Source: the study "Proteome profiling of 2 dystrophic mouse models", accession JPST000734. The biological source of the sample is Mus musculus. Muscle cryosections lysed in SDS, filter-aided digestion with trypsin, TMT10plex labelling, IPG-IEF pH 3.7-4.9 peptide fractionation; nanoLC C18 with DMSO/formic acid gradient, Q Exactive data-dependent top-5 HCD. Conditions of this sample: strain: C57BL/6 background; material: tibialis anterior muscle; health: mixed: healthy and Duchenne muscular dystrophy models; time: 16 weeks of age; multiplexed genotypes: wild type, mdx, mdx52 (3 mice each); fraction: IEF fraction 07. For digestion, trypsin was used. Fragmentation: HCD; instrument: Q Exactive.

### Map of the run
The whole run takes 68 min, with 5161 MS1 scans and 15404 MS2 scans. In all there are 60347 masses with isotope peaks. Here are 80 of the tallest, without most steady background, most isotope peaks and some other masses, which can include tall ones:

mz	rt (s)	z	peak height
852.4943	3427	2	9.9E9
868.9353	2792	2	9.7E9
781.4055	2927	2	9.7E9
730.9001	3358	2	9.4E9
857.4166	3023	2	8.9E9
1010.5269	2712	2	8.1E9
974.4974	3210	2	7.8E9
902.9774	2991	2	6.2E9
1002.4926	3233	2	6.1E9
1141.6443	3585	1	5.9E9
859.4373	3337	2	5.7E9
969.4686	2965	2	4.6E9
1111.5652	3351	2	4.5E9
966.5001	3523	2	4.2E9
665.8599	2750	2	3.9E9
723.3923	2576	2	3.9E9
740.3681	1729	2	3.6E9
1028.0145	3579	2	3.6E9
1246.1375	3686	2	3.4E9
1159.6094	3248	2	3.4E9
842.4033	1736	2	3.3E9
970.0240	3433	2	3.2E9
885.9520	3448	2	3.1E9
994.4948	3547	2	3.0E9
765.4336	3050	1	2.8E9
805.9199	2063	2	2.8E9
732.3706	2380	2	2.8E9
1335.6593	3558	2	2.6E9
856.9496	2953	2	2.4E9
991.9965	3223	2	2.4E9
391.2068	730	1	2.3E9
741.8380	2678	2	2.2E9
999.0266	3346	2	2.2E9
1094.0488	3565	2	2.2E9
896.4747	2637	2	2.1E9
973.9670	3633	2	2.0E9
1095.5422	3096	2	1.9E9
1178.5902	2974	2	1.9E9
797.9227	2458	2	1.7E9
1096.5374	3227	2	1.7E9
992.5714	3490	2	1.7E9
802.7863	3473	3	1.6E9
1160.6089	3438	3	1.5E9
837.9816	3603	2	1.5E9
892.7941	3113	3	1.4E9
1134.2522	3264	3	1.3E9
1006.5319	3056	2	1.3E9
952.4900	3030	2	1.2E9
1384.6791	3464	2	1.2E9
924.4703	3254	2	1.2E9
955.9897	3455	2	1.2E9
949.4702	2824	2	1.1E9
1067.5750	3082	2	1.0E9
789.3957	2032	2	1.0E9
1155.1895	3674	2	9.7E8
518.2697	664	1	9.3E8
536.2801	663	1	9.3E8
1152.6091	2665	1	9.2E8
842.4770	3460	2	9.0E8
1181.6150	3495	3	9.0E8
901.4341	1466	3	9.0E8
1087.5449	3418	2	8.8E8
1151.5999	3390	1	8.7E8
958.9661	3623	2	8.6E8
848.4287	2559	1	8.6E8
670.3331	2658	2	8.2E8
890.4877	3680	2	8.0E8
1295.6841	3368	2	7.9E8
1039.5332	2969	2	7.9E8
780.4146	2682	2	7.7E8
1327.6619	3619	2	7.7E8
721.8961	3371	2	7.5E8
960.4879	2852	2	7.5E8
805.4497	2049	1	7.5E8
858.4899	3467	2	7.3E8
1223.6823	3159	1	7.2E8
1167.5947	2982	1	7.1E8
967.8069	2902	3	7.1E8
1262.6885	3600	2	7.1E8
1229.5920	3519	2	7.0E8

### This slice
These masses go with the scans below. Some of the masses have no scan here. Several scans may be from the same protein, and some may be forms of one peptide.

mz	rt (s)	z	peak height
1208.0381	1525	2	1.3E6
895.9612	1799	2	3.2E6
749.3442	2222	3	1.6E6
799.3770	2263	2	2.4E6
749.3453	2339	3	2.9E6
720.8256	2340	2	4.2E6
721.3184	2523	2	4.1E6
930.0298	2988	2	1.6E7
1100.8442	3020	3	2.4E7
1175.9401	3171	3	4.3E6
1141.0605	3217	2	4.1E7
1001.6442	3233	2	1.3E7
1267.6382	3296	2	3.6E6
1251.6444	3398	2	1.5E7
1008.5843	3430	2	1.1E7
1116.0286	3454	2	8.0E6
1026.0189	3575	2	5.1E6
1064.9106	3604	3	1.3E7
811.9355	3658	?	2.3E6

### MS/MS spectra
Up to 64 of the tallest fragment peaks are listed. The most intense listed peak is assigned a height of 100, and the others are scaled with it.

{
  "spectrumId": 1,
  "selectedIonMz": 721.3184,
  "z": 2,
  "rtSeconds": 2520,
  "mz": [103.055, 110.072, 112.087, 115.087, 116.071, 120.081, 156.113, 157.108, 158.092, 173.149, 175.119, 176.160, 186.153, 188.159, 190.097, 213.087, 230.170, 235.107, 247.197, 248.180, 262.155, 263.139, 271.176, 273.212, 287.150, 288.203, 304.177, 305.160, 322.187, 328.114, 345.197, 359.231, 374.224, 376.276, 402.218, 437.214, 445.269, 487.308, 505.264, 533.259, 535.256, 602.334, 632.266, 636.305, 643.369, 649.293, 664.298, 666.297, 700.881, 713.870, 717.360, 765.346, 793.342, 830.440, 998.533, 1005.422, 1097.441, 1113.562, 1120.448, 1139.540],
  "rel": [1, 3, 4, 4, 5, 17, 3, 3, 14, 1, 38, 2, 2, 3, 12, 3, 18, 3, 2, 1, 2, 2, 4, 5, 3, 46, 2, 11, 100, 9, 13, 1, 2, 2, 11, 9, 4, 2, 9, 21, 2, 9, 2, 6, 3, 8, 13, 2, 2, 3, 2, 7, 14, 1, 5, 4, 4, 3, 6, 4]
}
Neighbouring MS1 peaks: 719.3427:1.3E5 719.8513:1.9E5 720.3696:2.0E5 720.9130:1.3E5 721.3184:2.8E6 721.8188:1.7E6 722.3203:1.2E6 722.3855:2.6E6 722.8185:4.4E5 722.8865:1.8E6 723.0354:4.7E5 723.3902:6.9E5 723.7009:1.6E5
Candidate: [TMT6plex]-N[Deamidated]GMMEPDDFR
ID confidence: very strong
Annotated peaks: 112.087: imm(R-NH3) | 120.081: imm(F) | 157.108: y1-H2O | 158.092: y1-NH3 | 175.119: y1 | 213.087: PD internal | 230.170: whole tag | 304.177: y2-H2O | 305.160: y2-NH3 | 322.187: y2 | 328.114: PDD internal | 345.197: b1 | 374.224: a2 | 402.218: b2 | 437.214: y3 | 505.264: a3 | 533.259: b3 | 632.266: y5-NH3 | 636.305: a4 | 649.293: y5 | 664.298: b4 | 765.346: a5 | 793.342: b5 | 1005.422: b7 | 1097.441: y9 | 1120.448: b8

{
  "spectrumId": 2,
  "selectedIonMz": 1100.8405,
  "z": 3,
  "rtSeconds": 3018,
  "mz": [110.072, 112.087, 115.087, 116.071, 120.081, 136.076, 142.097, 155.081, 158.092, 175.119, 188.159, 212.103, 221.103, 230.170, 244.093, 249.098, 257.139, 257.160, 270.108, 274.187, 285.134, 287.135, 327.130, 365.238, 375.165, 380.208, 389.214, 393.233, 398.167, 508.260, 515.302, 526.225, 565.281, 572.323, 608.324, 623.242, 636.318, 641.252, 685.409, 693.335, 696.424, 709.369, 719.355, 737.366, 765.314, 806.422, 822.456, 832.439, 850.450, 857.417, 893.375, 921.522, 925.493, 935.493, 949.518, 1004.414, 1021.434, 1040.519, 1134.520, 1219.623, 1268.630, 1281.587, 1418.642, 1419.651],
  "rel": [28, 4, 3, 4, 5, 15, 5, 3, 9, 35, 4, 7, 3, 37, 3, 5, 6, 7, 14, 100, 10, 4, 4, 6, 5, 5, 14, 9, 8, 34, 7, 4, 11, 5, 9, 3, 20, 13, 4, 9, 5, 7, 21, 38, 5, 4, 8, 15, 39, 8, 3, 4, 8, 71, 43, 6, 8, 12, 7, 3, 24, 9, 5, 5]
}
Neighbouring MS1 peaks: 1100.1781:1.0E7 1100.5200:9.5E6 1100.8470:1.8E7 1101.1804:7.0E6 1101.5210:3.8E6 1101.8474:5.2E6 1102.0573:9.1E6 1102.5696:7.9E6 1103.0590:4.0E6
Candidate: [TMT6plex]-YDGATIVPGDQ[Deamidated]GADYQHFIQQC[Carbamidomethyl]TDDVR as its M+1 isotope
ID confidence: weak
Competing matches: [TMT6plex]-YDGATIVPGDQGADYQ[Deamidated]HFIQQC[Carbamidomethyl]TDDVR as its M+1 isotope (weak)
Annotated peaks under the best match: 110.072: imm(H) | 112.087: imm(R-NH3) | 120.081: imm(F) | 136.076: imm(Y) | 155.081: PG internal | 158.092: y1-NH3 | 175.119: y1 | 230.170: whole tag | 244.093: DGA internal | 257.139: HF-CO internal | 257.160: y2-NH3 | 270.108: PGD internal | 274.187: y2 | 285.134: HF internal | 365.238: a1 | 389.214: y3 | 393.233: b1 | 508.260: b2 | 565.281: b3 | 608.324: a4 | 636.318: b4 | 709.369: a5 | 719.355: b5-H2O | 737.366: b5 | 765.314: y6 | 822.456: a6 | 832.439: b6-H2O | 850.450: b6 | 893.375: y7 | 921.522: a7 | 949.518: b7 | 1004.414: y8-NH3 | 1021.434: y8 | 1134.520: y9 | 1281.587: y10 | 1418.642: y11 | 1419.651: y11 13C

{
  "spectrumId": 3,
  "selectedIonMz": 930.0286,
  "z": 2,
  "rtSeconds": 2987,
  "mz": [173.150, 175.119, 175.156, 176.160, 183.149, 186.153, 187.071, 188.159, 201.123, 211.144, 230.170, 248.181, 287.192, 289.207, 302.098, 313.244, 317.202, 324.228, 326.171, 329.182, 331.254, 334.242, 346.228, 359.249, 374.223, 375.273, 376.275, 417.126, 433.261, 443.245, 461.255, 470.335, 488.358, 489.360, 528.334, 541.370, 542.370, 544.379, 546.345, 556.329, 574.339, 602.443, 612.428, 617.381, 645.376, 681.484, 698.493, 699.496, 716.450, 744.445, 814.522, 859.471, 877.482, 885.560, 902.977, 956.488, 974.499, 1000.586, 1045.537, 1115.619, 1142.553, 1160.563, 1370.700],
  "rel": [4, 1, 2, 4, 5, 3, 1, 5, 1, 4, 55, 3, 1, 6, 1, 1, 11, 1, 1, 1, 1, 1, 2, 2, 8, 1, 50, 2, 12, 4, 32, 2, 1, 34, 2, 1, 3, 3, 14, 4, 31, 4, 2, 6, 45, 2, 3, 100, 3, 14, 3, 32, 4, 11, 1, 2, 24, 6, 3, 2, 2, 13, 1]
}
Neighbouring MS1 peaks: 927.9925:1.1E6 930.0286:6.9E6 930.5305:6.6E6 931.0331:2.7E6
Candidate: [TMT6plex]-SGSLAVDN[Deamidated]ADPILK[TMT6plex]
ID confidence: very strong
Annotated peaks: 183.149: PI-CO internal | 187.071: N[Deamidated]A internal | 201.123: SL internal | 211.144: PI internal | 230.170: whole tag | 289.207: a1 | 302.098: DN[Deamidated]A internal | 317.202: b1 | 324.228: PIL internal | 326.171: DPI internal | 329.182: GSLA internal | 346.228: a2 | 359.249: y1-NH3 | 374.223: b2 | 376.275: y1 | 417.126: DN[Deamidated]AD internal | 433.261: a3 | 443.245: b3-H2O | 461.255: b3 | 489.360: y2 | 546.345: a4 | 556.329: b4-H2O | 574.339: b4 | 602.443: y3 | 617.381: a5 | 645.376: b5 | 681.484: y4-H2O | 699.496: y4 | 716.450: a6 | 744.445: b6 | 814.522: y5 | 859.471: b7 | 885.560: y6 | 956.488: b8-H2O | 974.499: b8 | 1000.586: y7 | 1045.537: b9 | 1115.619: y8 | 1142.553: b10-H2O | 1160.563: b10 | 1370.700: b12

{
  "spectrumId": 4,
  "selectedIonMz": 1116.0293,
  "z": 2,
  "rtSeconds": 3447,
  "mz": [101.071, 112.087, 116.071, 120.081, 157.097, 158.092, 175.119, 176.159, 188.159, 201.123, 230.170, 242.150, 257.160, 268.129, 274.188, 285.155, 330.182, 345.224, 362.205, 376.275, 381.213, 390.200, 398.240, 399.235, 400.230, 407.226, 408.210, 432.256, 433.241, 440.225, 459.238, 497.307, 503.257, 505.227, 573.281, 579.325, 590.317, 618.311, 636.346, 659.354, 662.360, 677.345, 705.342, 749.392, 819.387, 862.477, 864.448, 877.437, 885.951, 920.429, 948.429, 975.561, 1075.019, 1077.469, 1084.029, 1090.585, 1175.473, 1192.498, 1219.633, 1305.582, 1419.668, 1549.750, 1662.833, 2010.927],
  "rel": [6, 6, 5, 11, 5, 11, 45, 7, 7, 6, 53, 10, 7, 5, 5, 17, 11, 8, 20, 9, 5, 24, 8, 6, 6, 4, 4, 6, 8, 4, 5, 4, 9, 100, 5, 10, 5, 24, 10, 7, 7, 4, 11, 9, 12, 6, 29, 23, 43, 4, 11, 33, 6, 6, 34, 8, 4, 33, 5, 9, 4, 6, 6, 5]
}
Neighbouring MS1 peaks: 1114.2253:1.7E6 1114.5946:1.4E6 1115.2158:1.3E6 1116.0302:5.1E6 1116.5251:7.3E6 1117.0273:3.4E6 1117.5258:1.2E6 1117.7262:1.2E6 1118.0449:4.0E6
Candidate: [TMT6plex]-C[Carbamidomethyl]DLSNEEDILSM[Oxidation]FSAVR
ID confidence: very strong
Annotated peaks: 112.087: imm(R-NH3) | 120.081: imm(F) | 158.092: y1-NH3 | 175.119: y1 | 201.123: LS internal | 230.170: whole tag | 257.160: y2-NH3 | 274.188: y2 | 345.224: y3 | 362.205: a1 | 390.200: b1 | 432.256: y4 | 505.227: b2 | 579.325: y5 | 590.317: a3 | 618.311: b3 | 662.360: y6-CH4SO | 677.345: a4 | 705.342: b4 | 749.392: y7-CH4SO | 819.387: b5 | 862.477: y8-CH4SO | 920.429: a6 | 948.429: b6 | 975.561: y9-CH4SO | 1077.469: b7 | 1084.029: p-CH4SO(2+) | 1090.585: y10-CH4SO | 1175.473: b8-NH3 | 1192.498: b8 | 1219.633: y11-CH4SO | 1305.582: b9 | 1549.750: y14-CH4SO | 1662.833: y15-CH4SO

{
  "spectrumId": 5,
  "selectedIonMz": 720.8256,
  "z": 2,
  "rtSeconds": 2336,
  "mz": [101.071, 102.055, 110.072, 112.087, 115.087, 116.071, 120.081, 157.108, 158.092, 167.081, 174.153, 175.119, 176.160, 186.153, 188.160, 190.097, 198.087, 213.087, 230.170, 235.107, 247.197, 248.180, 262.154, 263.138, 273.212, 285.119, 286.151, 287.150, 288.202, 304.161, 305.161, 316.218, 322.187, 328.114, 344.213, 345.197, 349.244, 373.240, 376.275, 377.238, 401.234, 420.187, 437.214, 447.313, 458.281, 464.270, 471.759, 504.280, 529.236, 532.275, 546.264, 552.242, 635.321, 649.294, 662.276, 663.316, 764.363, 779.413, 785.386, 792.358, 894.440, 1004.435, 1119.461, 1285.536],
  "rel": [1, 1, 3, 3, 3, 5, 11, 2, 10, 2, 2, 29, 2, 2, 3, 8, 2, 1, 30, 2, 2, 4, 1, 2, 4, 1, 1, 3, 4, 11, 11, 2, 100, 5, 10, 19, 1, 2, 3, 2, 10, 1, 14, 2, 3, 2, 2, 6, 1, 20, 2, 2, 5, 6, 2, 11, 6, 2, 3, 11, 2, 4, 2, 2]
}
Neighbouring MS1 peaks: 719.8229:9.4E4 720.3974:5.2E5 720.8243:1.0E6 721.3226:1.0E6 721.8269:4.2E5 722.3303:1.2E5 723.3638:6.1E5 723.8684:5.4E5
Compared with scan 1, this peptide measures about 0.99 Da lighter. Recurring here: that scan's y1, y2, y3 and y5. Moved by the same mass: scan 1's b1 to 344.213, b2 to 401.234, b3 to 532.275, b4 to 663.316, b5 to 792.358.
Candidate: [TMT6plex]-NGMMEPDDFR
ID confidence: very strong
Annotated peaks: 102.055: imm(E) | 112.087: imm(R-NH3) | 120.081: imm(F) | 157.108: y1-H2O | 158.092: y1-NH3 | 175.119: y1 | 213.087: PD internal | 230.170: whole tag | 305.161: y2-NH3 | 316.218: a1 | 322.187: y2 | 328.114: PDD internal | 344.213: b1 | 373.240: a2 | 401.234: b2 | 420.187: y3-NH3 | 437.214: y3 | 504.280: a3 | 532.275: b3 | 552.242: y4 | 635.321: a4 | 649.294: y5 | 663.316: b4 | 764.363: a5 | 792.358: b5 | 1004.435: b7 | 1119.461: b8

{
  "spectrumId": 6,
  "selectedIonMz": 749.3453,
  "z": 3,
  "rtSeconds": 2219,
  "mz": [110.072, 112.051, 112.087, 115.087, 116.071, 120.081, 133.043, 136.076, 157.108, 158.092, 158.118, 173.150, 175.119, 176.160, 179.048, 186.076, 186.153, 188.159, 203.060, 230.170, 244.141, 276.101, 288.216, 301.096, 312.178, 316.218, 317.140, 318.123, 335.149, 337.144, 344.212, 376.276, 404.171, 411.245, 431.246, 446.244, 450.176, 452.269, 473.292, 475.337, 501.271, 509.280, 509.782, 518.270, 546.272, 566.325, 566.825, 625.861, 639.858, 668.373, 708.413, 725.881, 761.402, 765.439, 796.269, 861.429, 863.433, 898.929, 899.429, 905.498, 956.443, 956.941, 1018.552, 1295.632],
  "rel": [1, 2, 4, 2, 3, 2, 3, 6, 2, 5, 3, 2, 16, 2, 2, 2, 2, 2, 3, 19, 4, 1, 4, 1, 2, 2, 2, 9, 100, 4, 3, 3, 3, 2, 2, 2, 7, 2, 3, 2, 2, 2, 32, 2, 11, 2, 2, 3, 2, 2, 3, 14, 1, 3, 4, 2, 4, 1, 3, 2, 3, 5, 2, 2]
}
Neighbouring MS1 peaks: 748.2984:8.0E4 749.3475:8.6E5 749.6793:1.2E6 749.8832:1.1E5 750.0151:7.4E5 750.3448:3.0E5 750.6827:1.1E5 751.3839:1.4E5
Candidate: [TMT6plex]-NSDK[TMT6plex]DIFGDAC[Carbamidomethyl]DN[Deamidated]C[Carbamidomethyl]R
ID confidence: very strong
Annotated peaks: 112.087: imm(R-NH3) | 120.081: imm(F) | 133.043: imm(C(cam)) | 157.108: y1-H2O | 158.092: y1-NH3 | 175.119: y1 | 230.170: whole tag | 316.218: a1 | 317.140: y2-H2O | 318.123: y2-NH3 | 335.149: y2 | 344.212: b1 | 431.246: b2 | 450.176: y3 | 452.269: b4(2+) | 473.292: DK[TMT6plex] internal | 501.271: b5-NH3(2+) | 509.782: b5(2+) | 546.272: b3 | 566.325: b6(2+) | 566.825: b6(2+) 13C | 639.858: b7(2+) | 668.373: b8(2+) | 725.881: b9(2+) | 761.402: b10(2+) | 796.269: y6 | 898.929: b12(2+) | 956.443: b13(2+) | 956.941: b13(2+) 13C | 1018.552: b5

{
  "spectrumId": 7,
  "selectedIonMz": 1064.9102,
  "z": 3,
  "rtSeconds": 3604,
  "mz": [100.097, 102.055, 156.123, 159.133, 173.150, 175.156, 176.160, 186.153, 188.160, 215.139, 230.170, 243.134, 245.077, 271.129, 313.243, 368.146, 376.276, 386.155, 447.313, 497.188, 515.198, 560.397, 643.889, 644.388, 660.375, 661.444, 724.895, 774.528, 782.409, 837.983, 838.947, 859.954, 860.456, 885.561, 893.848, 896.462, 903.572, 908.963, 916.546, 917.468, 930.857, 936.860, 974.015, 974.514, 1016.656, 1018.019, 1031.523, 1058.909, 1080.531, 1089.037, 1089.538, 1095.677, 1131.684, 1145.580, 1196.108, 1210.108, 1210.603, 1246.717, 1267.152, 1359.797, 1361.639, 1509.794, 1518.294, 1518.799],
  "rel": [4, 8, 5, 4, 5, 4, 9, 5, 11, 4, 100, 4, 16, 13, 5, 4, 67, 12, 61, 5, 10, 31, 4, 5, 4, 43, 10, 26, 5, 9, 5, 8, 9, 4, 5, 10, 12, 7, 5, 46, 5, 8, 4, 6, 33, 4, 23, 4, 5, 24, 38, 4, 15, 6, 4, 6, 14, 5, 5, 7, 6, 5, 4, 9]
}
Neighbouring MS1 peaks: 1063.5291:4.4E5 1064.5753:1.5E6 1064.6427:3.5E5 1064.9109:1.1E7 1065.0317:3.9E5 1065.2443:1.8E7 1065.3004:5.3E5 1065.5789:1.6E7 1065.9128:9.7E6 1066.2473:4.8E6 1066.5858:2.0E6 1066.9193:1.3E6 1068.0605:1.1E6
Candidate: [TMT6plex]-LEDEC[Carbamidomethyl]SELK[TMT6plex]RDIDDLELTLAK[TMT6plex]
ID confidence: very strong
Annotated peaks: 102.055: imm(E) | 215.139: LT internal | 230.170: whole tag | 243.134: EL internal | 245.077: ED internal | 376.276: y1 | 447.313: y2 | 560.397: y3 | 661.444: y4 | 774.528: y5 | 859.954: b10(2+) | 860.456: b10(2+) 13C | 885.561: y6-H2O | 903.572: y6 | 908.963: b11-NH3(2+) | 917.468: b11(2+) | 974.015: b12(2+) | 974.514: b12(2+) 13C | 1016.656: y7 | 1031.523: b13(2+) | 1058.909: p-H2O(3+) | 1080.531: b14-NH3(2+) | 1089.037: b14(2+) | 1089.538: b14(2+) 13C | 1131.684: y8 | 1145.580: b15(2+) | 1210.108: b16(2+) | 1210.603: b16(2+) 13C | 1246.717: y9 | 1359.797: y10

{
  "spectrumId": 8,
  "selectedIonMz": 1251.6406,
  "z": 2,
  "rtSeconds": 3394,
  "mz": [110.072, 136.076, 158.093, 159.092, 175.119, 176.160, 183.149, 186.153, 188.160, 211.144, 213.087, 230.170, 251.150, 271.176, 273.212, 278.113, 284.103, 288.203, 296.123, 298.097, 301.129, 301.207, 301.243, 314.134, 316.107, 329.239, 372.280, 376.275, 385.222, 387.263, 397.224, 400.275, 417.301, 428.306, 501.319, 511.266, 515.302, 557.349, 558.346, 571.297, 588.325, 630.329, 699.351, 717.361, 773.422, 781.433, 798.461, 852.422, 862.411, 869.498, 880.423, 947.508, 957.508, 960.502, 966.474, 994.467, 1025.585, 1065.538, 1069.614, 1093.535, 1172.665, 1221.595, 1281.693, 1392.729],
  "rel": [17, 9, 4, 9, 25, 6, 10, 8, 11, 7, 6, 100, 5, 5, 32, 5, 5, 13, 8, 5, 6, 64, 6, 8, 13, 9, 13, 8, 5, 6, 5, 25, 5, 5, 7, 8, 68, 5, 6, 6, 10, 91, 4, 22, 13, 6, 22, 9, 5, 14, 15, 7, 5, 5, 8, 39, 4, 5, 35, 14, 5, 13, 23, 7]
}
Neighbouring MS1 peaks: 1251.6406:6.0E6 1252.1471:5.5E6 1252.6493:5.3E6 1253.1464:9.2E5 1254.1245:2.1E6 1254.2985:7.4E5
Candidate: [TMT6plex]-AVDDSYNVQPDTVAPIWNLR
ID confidence: very strong
Annotated peaks: 136.076: imm(Y) | 158.093: y1-NH3 | 159.092: imm(W) | 175.119: y1 | 183.149: PI-CO internal | 211.144: PI internal | 213.087: PD internal | 230.170: whole tag | 271.176: y2-NH3 | 273.212: a1 | 278.113: YN internal | 288.203: y2 | 296.123: PDT-H2O internal | 301.129: WN internal | 301.207: b1 | 314.134: PDT internal | 372.280: a2 | 385.222: y3-NH3 | 397.224: PIW internal | 400.275: b2 | 511.266: PIWN internal | 515.302: b3 | 571.297: y4-NH3 | 588.325: y4 | 630.329: b4 | 699.351: b5-H2O | 717.361: b5 | 781.433: y6-NH3 | 798.461: y6 | 862.411: b6-H2O | 869.498: y7 | 880.423: b6 | 966.474: a7 | 994.467: b7 | 1065.538: a8 | 1069.614: y9 | 1093.535: b8 | 1221.595: b9 | 1281.693: y11 | 1392.729: y12-NH3

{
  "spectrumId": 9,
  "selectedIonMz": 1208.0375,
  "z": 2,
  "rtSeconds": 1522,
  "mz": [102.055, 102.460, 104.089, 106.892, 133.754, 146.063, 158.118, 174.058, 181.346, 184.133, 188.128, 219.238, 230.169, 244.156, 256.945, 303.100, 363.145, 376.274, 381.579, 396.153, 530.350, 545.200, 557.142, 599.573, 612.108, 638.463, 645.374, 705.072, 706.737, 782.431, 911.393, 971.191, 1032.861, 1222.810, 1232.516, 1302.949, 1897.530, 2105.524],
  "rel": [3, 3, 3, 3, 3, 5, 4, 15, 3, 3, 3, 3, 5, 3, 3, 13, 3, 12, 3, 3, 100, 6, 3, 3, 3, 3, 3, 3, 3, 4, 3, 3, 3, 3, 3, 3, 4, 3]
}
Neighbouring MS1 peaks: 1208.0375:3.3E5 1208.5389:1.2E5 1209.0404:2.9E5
Candidate: [Acetyl]-MEANGSPGTSGSANDSQHDPGK[TMT6plex]
ID confidence: strong
Annotated peaks: 102.055: imm(E) | 146.063: a1 | 174.058: b1 | 230.169: whole tag | 303.100: b2 | 376.274: y1 | 530.350: y3 | 545.200: b5 | 645.374: y4 | 782.431: y5

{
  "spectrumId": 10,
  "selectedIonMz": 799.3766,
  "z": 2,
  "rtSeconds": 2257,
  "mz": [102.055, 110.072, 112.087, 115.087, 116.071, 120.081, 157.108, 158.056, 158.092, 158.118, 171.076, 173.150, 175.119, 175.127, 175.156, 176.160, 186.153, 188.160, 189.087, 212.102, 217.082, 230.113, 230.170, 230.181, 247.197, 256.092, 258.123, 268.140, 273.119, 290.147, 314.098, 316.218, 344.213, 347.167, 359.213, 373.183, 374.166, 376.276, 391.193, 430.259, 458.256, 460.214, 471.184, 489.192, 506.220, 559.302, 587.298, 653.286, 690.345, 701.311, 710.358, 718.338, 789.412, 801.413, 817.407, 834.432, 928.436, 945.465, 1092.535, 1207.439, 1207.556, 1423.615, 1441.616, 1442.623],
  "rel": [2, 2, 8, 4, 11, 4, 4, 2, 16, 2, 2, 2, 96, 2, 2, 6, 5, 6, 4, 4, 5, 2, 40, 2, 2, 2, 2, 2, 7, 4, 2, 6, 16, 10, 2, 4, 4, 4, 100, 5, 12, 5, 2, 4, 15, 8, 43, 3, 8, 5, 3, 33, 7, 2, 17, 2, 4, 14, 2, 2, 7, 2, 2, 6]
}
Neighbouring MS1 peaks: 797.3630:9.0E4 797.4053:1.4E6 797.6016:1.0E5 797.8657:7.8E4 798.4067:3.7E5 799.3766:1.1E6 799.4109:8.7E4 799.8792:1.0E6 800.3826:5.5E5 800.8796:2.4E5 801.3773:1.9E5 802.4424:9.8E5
Candidate: [TMT6plex]-NNEMVQFN[Deamidated]TDR
ID confidence: very strong
Annotated peaks: 102.055: imm(E) | 112.087: imm(R-NH3) | 120.081: imm(F) | 157.108: y1-H2O | 158.092: y1-NH3 | 175.119: y1 | 189.087: N[Deamidated]T-CO internal | 217.082: N[Deamidated]T internal | 230.170: whole tag | 273.119: y2-NH3 | 290.147: y2 | 316.218: a1 | 344.213: b1 | 373.183: y3-H2O | 374.166: y3-NH3 | 391.193: y3 | 430.259: a2 | 458.256: b2 | 489.192: y4-NH3 | 506.220: y4 | 559.302: a3 | 587.298: b3 | 653.286: y5 | 690.345: a4 | 701.311: b4-NH3 | 718.338: b4 | 789.412: a5 | 817.407: b5 | 928.436: b6-NH3 | 945.465: b6 | 1092.535: b7 | 1207.556: b8

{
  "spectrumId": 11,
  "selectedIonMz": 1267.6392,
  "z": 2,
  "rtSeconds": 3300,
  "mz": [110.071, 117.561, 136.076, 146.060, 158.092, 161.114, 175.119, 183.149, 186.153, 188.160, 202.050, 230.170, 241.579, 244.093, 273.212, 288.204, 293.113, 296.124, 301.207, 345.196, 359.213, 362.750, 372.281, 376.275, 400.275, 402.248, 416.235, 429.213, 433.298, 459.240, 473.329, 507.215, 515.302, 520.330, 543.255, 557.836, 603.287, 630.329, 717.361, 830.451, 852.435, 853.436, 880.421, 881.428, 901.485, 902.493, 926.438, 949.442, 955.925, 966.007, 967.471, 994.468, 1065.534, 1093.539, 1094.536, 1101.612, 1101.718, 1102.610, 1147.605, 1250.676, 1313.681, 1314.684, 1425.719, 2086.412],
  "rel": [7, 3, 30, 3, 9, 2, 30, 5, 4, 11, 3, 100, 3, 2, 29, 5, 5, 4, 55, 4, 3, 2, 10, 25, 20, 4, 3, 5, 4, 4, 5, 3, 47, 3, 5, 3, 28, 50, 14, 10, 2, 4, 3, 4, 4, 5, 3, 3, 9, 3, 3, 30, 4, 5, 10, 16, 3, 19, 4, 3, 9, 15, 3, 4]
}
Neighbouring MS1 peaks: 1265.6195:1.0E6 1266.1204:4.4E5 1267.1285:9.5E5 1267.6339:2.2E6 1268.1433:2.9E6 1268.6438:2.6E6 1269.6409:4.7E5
Against scan 8, this peptide measures about 32.00 Da heavier. Recurring here: scan 8's b3, b4, b5, b6, b7, b8, y1 and y2. Shifted by that mass: that scan's y6 to 830.451, y7 to 901.485, y9 to 1101.612, y11 to 1313.681.
Candidate: [TMT6plex]-AVDDSYNVQPDTVAPIW[Dioxidation]NLR
ID confidence: strong
Annotated peaks: 136.076: imm(Y) | 158.092: y1-NH3 | 175.119: y1 | 230.170: whole tag | 273.212: a1 | 288.204: y2 | 301.207: b1 | 372.281: a2 | 400.275: b2 | 402.248: y3 | 429.213: PIW[Dioxidation] internal | 515.302: b3 | 543.255: PIW[Dioxidation]N internal | 603.287: y4-NH3 | 630.329: b4 | 717.361: b5 | 830.451: y6 | 852.435: a6 | 880.421: b6 | 901.485: y7 | 994.468: b7 | 1065.534: a8 | 1093.539: b8 | 1101.612: y9 | 1102.610: y9 13C | 1313.681: y11

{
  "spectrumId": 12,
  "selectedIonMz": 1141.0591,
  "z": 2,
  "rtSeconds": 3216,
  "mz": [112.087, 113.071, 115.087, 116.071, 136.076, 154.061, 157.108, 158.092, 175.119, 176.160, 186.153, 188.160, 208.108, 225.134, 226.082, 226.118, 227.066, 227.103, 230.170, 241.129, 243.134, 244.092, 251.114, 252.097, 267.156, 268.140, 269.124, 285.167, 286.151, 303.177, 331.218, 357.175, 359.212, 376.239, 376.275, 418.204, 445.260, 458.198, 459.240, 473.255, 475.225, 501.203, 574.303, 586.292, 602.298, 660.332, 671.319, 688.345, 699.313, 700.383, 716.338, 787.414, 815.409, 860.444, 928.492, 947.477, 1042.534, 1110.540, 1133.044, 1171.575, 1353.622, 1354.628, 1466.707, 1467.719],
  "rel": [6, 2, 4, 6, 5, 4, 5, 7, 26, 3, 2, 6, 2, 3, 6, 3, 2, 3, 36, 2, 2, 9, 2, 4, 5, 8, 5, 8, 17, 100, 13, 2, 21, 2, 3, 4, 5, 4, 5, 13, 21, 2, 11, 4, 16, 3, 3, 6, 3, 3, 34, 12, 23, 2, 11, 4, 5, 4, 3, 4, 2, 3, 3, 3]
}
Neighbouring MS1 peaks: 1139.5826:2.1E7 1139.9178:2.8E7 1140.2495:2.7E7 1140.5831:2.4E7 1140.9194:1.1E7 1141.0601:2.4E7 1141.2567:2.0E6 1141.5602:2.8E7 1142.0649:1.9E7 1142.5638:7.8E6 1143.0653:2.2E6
Candidate: [TMT6plex]-ENENVINEYSSILEDQR
ID confidence: very strong
Annotated peaks: 112.087: imm(R-NH3) | 136.076: imm(Y) | 157.108: y1-H2O | 158.092: y1-NH3 | 175.119: y1 | 226.082: NE-H2O internal | 230.170: whole tag | 243.134: LE internal | 244.092: NE internal | 285.167: y2-H2O | 286.151: y2-NH3 | 303.177: y2 | 331.218: a1 | 357.175: INE internal | 359.212: b1 | 418.204: y3 | 445.260: a2 | 473.255: b2 | 574.303: a3 | 602.298: b3 | 660.332: y5 | 688.345: a4 | 699.313: b4-NH3 | 716.338: b4 | 787.414: a5 | 815.409: b5 | 860.444: y7 | 928.492: b6 | 947.477: y8 | 1042.534: b7 | 1110.540: y9 | 1171.575: b8 | 1353.622: y11 | 1354.628: y11 13C | 1466.707: y12 | 1467.719: y12 13C

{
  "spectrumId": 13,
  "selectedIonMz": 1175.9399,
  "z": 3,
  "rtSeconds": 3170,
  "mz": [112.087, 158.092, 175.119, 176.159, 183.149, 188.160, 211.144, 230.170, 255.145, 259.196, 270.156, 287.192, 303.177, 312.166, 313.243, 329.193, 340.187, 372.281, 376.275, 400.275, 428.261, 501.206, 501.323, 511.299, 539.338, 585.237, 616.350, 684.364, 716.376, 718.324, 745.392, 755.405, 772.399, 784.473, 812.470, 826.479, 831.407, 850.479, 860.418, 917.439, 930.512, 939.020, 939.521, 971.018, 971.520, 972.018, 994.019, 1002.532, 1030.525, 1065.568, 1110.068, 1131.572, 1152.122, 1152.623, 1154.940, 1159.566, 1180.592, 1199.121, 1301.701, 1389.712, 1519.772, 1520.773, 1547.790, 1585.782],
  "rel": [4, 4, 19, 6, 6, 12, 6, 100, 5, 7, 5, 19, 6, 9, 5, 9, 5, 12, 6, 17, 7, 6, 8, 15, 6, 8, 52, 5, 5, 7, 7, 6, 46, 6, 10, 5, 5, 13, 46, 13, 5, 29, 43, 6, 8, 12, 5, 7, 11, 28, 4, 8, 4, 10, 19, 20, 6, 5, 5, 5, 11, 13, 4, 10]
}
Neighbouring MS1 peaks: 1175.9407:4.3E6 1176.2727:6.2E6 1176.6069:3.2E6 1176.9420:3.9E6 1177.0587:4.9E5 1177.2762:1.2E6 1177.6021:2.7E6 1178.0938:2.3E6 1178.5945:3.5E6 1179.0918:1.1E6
Candidate: [TMT6plex]-GLTDEDGLEPTIDK[TMT6plex]PLEDSQPLEM[Oxidation]VGPR
ID confidence: very strong
Annotated peaks: 112.087: imm(R-NH3) | 158.092: y1-NH3 | 175.119: y1 | 230.170: whole tag | 255.145: y2-NH3 | 259.196: a1 | 287.192: b1 | 312.166: y3-NH3 | 329.193: y3 | 340.187: LEP internal | 372.281: a2 | 400.275: b2 | 428.261: y4 | 501.323: b3 | 511.299: y5-CH4SO | 616.350: b4 | 745.392: b5 | 784.473: PTIDK[TMT6plex] internal | 850.479: y8-CH4SO | 860.418: b6 | 917.439: b7 | 939.020: y15-CH4SO(2+) | 939.521: y15-CH4SO(2+) 13C | 971.018: y15(2+) | 971.520: y15(2+) 13C | 972.018: b14(2+) | 1002.532: a8 | 1030.525: b8 | 1065.568: y10-CH4SO | 1131.572: a9 | 1159.566: b9 | 1180.592: y11-CH4SO | 1199.121: b18(2+) | 1519.772: y14-CH4SO | 1520.773: y14-CH4SO 13C | 1585.782: b13

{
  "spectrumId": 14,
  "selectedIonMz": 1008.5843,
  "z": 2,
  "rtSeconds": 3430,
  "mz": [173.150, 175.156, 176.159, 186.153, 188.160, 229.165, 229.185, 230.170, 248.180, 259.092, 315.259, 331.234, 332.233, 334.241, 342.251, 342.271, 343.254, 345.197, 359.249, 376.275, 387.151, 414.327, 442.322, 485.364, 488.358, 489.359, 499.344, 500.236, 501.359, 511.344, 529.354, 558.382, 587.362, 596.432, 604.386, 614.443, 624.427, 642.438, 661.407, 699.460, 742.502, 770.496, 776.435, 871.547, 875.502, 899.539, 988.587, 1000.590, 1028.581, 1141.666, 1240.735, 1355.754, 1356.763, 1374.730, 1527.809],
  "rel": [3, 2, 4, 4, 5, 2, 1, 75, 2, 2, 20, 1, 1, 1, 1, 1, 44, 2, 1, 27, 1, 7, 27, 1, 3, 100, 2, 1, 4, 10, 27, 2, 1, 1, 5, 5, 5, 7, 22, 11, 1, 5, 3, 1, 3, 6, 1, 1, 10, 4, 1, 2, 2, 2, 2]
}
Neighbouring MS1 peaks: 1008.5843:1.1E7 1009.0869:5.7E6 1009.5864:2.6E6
Candidate: [TMT6plex]-LVSIGAEEIVDGN[Deamidated]LK[TMT6plex]
ID confidence: very strong
Annotated peaks: 230.170: whole tag | 259.092: EE internal | 315.259: a1 | 343.254: b1 | 359.249: y1-NH3 | 376.275: y1 | 387.151: GAEE internal | 414.327: a2 | 442.322: b2 | 489.359: y2 | 501.359: a3 | 511.344: b3-H2O | 529.354: b3 | 587.362: y3-NH3 | 604.386: y3 | 614.443: a4 | 624.427: b4-H2O | 642.438: b4 | 661.407: y4 | 699.460: b5 | 742.502: a6 | 770.496: b6 | 776.435: y5 | 871.547: a7 | 875.502: y6 | 899.539: b7 | 988.587: y7 | 1000.590: a8 | 1028.581: b8 | 1141.666: b9 | 1240.735: b10 | 1355.754: b11 | 1356.763: b11 13C | 1374.730: y11 | 1527.809: b13

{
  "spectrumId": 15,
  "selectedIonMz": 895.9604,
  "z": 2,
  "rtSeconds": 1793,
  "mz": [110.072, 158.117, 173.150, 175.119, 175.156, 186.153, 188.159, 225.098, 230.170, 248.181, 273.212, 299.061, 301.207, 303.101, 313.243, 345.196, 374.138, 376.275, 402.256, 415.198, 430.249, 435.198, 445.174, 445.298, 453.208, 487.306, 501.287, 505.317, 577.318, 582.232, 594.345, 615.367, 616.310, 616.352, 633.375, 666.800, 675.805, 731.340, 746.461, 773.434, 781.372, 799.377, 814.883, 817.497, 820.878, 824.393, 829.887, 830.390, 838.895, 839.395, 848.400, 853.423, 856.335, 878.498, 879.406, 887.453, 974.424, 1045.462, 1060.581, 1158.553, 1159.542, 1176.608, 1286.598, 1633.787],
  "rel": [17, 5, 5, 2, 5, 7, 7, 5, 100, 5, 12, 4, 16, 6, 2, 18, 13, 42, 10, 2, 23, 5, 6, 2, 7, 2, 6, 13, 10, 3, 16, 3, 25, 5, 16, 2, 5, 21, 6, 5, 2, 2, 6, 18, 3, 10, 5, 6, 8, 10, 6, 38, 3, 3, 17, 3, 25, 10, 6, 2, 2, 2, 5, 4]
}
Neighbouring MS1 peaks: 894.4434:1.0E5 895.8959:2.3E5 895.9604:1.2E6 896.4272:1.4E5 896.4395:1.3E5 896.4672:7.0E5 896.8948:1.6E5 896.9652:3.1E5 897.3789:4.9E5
Candidate: [TMT6plex]-AEAN[Deamidated]DQDAIQEK[TMT6plex]
ID confidence: very strong
Annotated peaks: 230.170: whole tag | 273.212: a1 | 301.207: b1 | 376.275: y1 | 402.256: a2 | 430.249: b2 | 487.306: y2-H2O | 501.287: b3 | 505.317: y2 | 615.367: y3-H2O | 616.310: b4 | 616.352: y3-NH3 | 633.375: y3 | 731.340: b5 | 746.461: y4 | 817.497: y5 | 887.453: p-NH3(2+) | 974.424: b7 | 1045.462: b8 | 1060.581: y7 | 1158.553: b9 | 1286.598: b10

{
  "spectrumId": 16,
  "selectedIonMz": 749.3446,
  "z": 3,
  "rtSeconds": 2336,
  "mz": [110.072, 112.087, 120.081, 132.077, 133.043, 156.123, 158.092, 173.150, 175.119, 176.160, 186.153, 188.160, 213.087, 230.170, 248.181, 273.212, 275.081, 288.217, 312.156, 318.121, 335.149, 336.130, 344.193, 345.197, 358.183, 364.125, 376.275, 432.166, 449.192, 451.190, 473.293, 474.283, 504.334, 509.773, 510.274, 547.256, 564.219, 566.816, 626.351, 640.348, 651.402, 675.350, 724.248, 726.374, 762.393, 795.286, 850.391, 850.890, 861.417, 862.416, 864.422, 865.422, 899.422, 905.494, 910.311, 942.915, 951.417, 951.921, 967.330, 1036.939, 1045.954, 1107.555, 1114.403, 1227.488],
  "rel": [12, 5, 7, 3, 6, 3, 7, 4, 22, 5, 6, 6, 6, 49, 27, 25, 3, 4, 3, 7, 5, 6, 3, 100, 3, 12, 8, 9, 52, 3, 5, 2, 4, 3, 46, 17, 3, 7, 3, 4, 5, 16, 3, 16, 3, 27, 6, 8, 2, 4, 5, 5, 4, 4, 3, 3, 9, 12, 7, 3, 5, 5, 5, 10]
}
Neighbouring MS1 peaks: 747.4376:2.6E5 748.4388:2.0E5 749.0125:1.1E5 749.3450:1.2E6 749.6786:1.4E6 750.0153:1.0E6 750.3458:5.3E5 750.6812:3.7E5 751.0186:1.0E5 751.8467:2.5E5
Candidate: [TMT6plex]-N[Deamidated]SDK[TMT6plex]DIFGDAC[Carbamidomethyl]DNC[Carbamidomethyl]R
ID confidence: very strong
Annotated peaks: 112.087: imm(R-NH3) | 120.081: imm(F) | 133.043: imm(C(cam)) | 158.092: y1-NH3 | 175.119: y1 | 230.170: whole tag | 275.081: NC[Carbamidomethyl] internal | 318.121: y2-NH3 | 335.149: y2 | 345.197: b1 | 432.166: y3-NH3 | 449.192: y3 | 473.293: DK[TMT6plex] internal | 510.274: b5(2+) | 547.256: b3 | 564.219: y4 | 566.816: b6(2+) | 640.348: b7(2+) | 675.350: SDK[TMT6plex]D internal | 724.248: y5 | 726.374: b9(2+) | 795.286: y6 | 850.391: y12(2+) | 850.890: y12(2+) 13C | 899.422: b12(2+) | 910.311: y7 | 951.417: y14(2+) | 951.921: y14(2+) 13C | 967.330: y8 | 1114.403: y9 | 1227.488: y10

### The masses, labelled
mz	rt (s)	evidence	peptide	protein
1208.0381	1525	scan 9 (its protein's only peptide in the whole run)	[Acetyl]-MEANGSPGTSGSANDSQHDPGK[TMT6plex]	Msi2 (rests on one peptide)
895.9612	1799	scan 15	[TMT6plex]-AEAN[Deamidated]DQDAIQEK[TMT6plex]	Myot
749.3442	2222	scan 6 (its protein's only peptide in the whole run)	[TMT6plex]-NSDK[TMT6plex]DIFGDAC[Carbamidomethyl]DN[Deamidated]C[Carbamidomethyl]R	Thbs4 (rests on one peptide)
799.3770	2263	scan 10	[TMT6plex]-NNEMVQFN[Deamidated]TDR	Myot
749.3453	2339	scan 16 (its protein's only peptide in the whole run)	[TMT6plex]-N[Deamidated]SDK[TMT6plex]DIFGDAC[Carbamidomethyl]DNC[Carbamidomethyl]R	Thbs4 (rests on one peptide)
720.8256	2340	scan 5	[TMT6plex]-NGMMEPDDFR	Actn3
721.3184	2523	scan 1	[TMT6plex]-N[Deamidated]GMMEPDDFR	Actn3
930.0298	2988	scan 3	[TMT6plex]-SGSLAVDN[Deamidated]ADPILK[TMT6plex]	Agl
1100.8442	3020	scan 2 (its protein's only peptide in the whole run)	[TMT6plex]-YDGATIVPGDQ[Deamidated]GADYQHFIQQC[Carbamidomethyl]TDDVR as its M+1 isotope (uncertain)	Cotl1 (rests on one peptide)
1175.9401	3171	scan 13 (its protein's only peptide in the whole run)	[TMT6plex]-GLTDEDGLEPTIDK[TMT6plex]PLEDSQPLEM[Oxidation]VGPR	Itih1 (rests on one peptide)
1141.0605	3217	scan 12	[TMT6plex]-ENENVINEYSSILEDQR	Fgb
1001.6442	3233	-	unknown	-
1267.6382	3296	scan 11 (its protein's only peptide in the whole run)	[TMT6plex]-AVDDSYNVQPDTVAPIW[Dioxidation]NLR	Suox (rests on one peptide)
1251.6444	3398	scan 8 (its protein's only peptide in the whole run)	[TMT6plex]-AVDDSYNVQPDTVAPIWNLR	Suox (rests on one peptide)
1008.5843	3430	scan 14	[TMT6plex]-LVSIGAEEIVDGN[Deamidated]LK[TMT6plex]	Actn3
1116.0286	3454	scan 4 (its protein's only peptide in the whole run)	[TMT6plex]-C[Carbamidomethyl]DLSNEEDILSM[Oxidation]FSAVR	Dhrs11 (rests on one peptide)
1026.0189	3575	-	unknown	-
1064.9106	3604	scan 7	[TMT6plex]-LEDEC[Carbamidomethyl]SELK[TMT6plex]RDIDDLELTLAK[TMT6plex]	Myh7
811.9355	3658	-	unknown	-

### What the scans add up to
- Scans 1, 5 and 14: 2 peptides of Alpha-actinin-3 (Actn3, O88990). These scans cover residues 120-134 and 776-785 of its 900 residues.
- Scans 10 and 15: 2 peptides of Myotilin (Myot, Q9JIF9). These scans cover residues 233-244 and 383-393 of its 496 residues.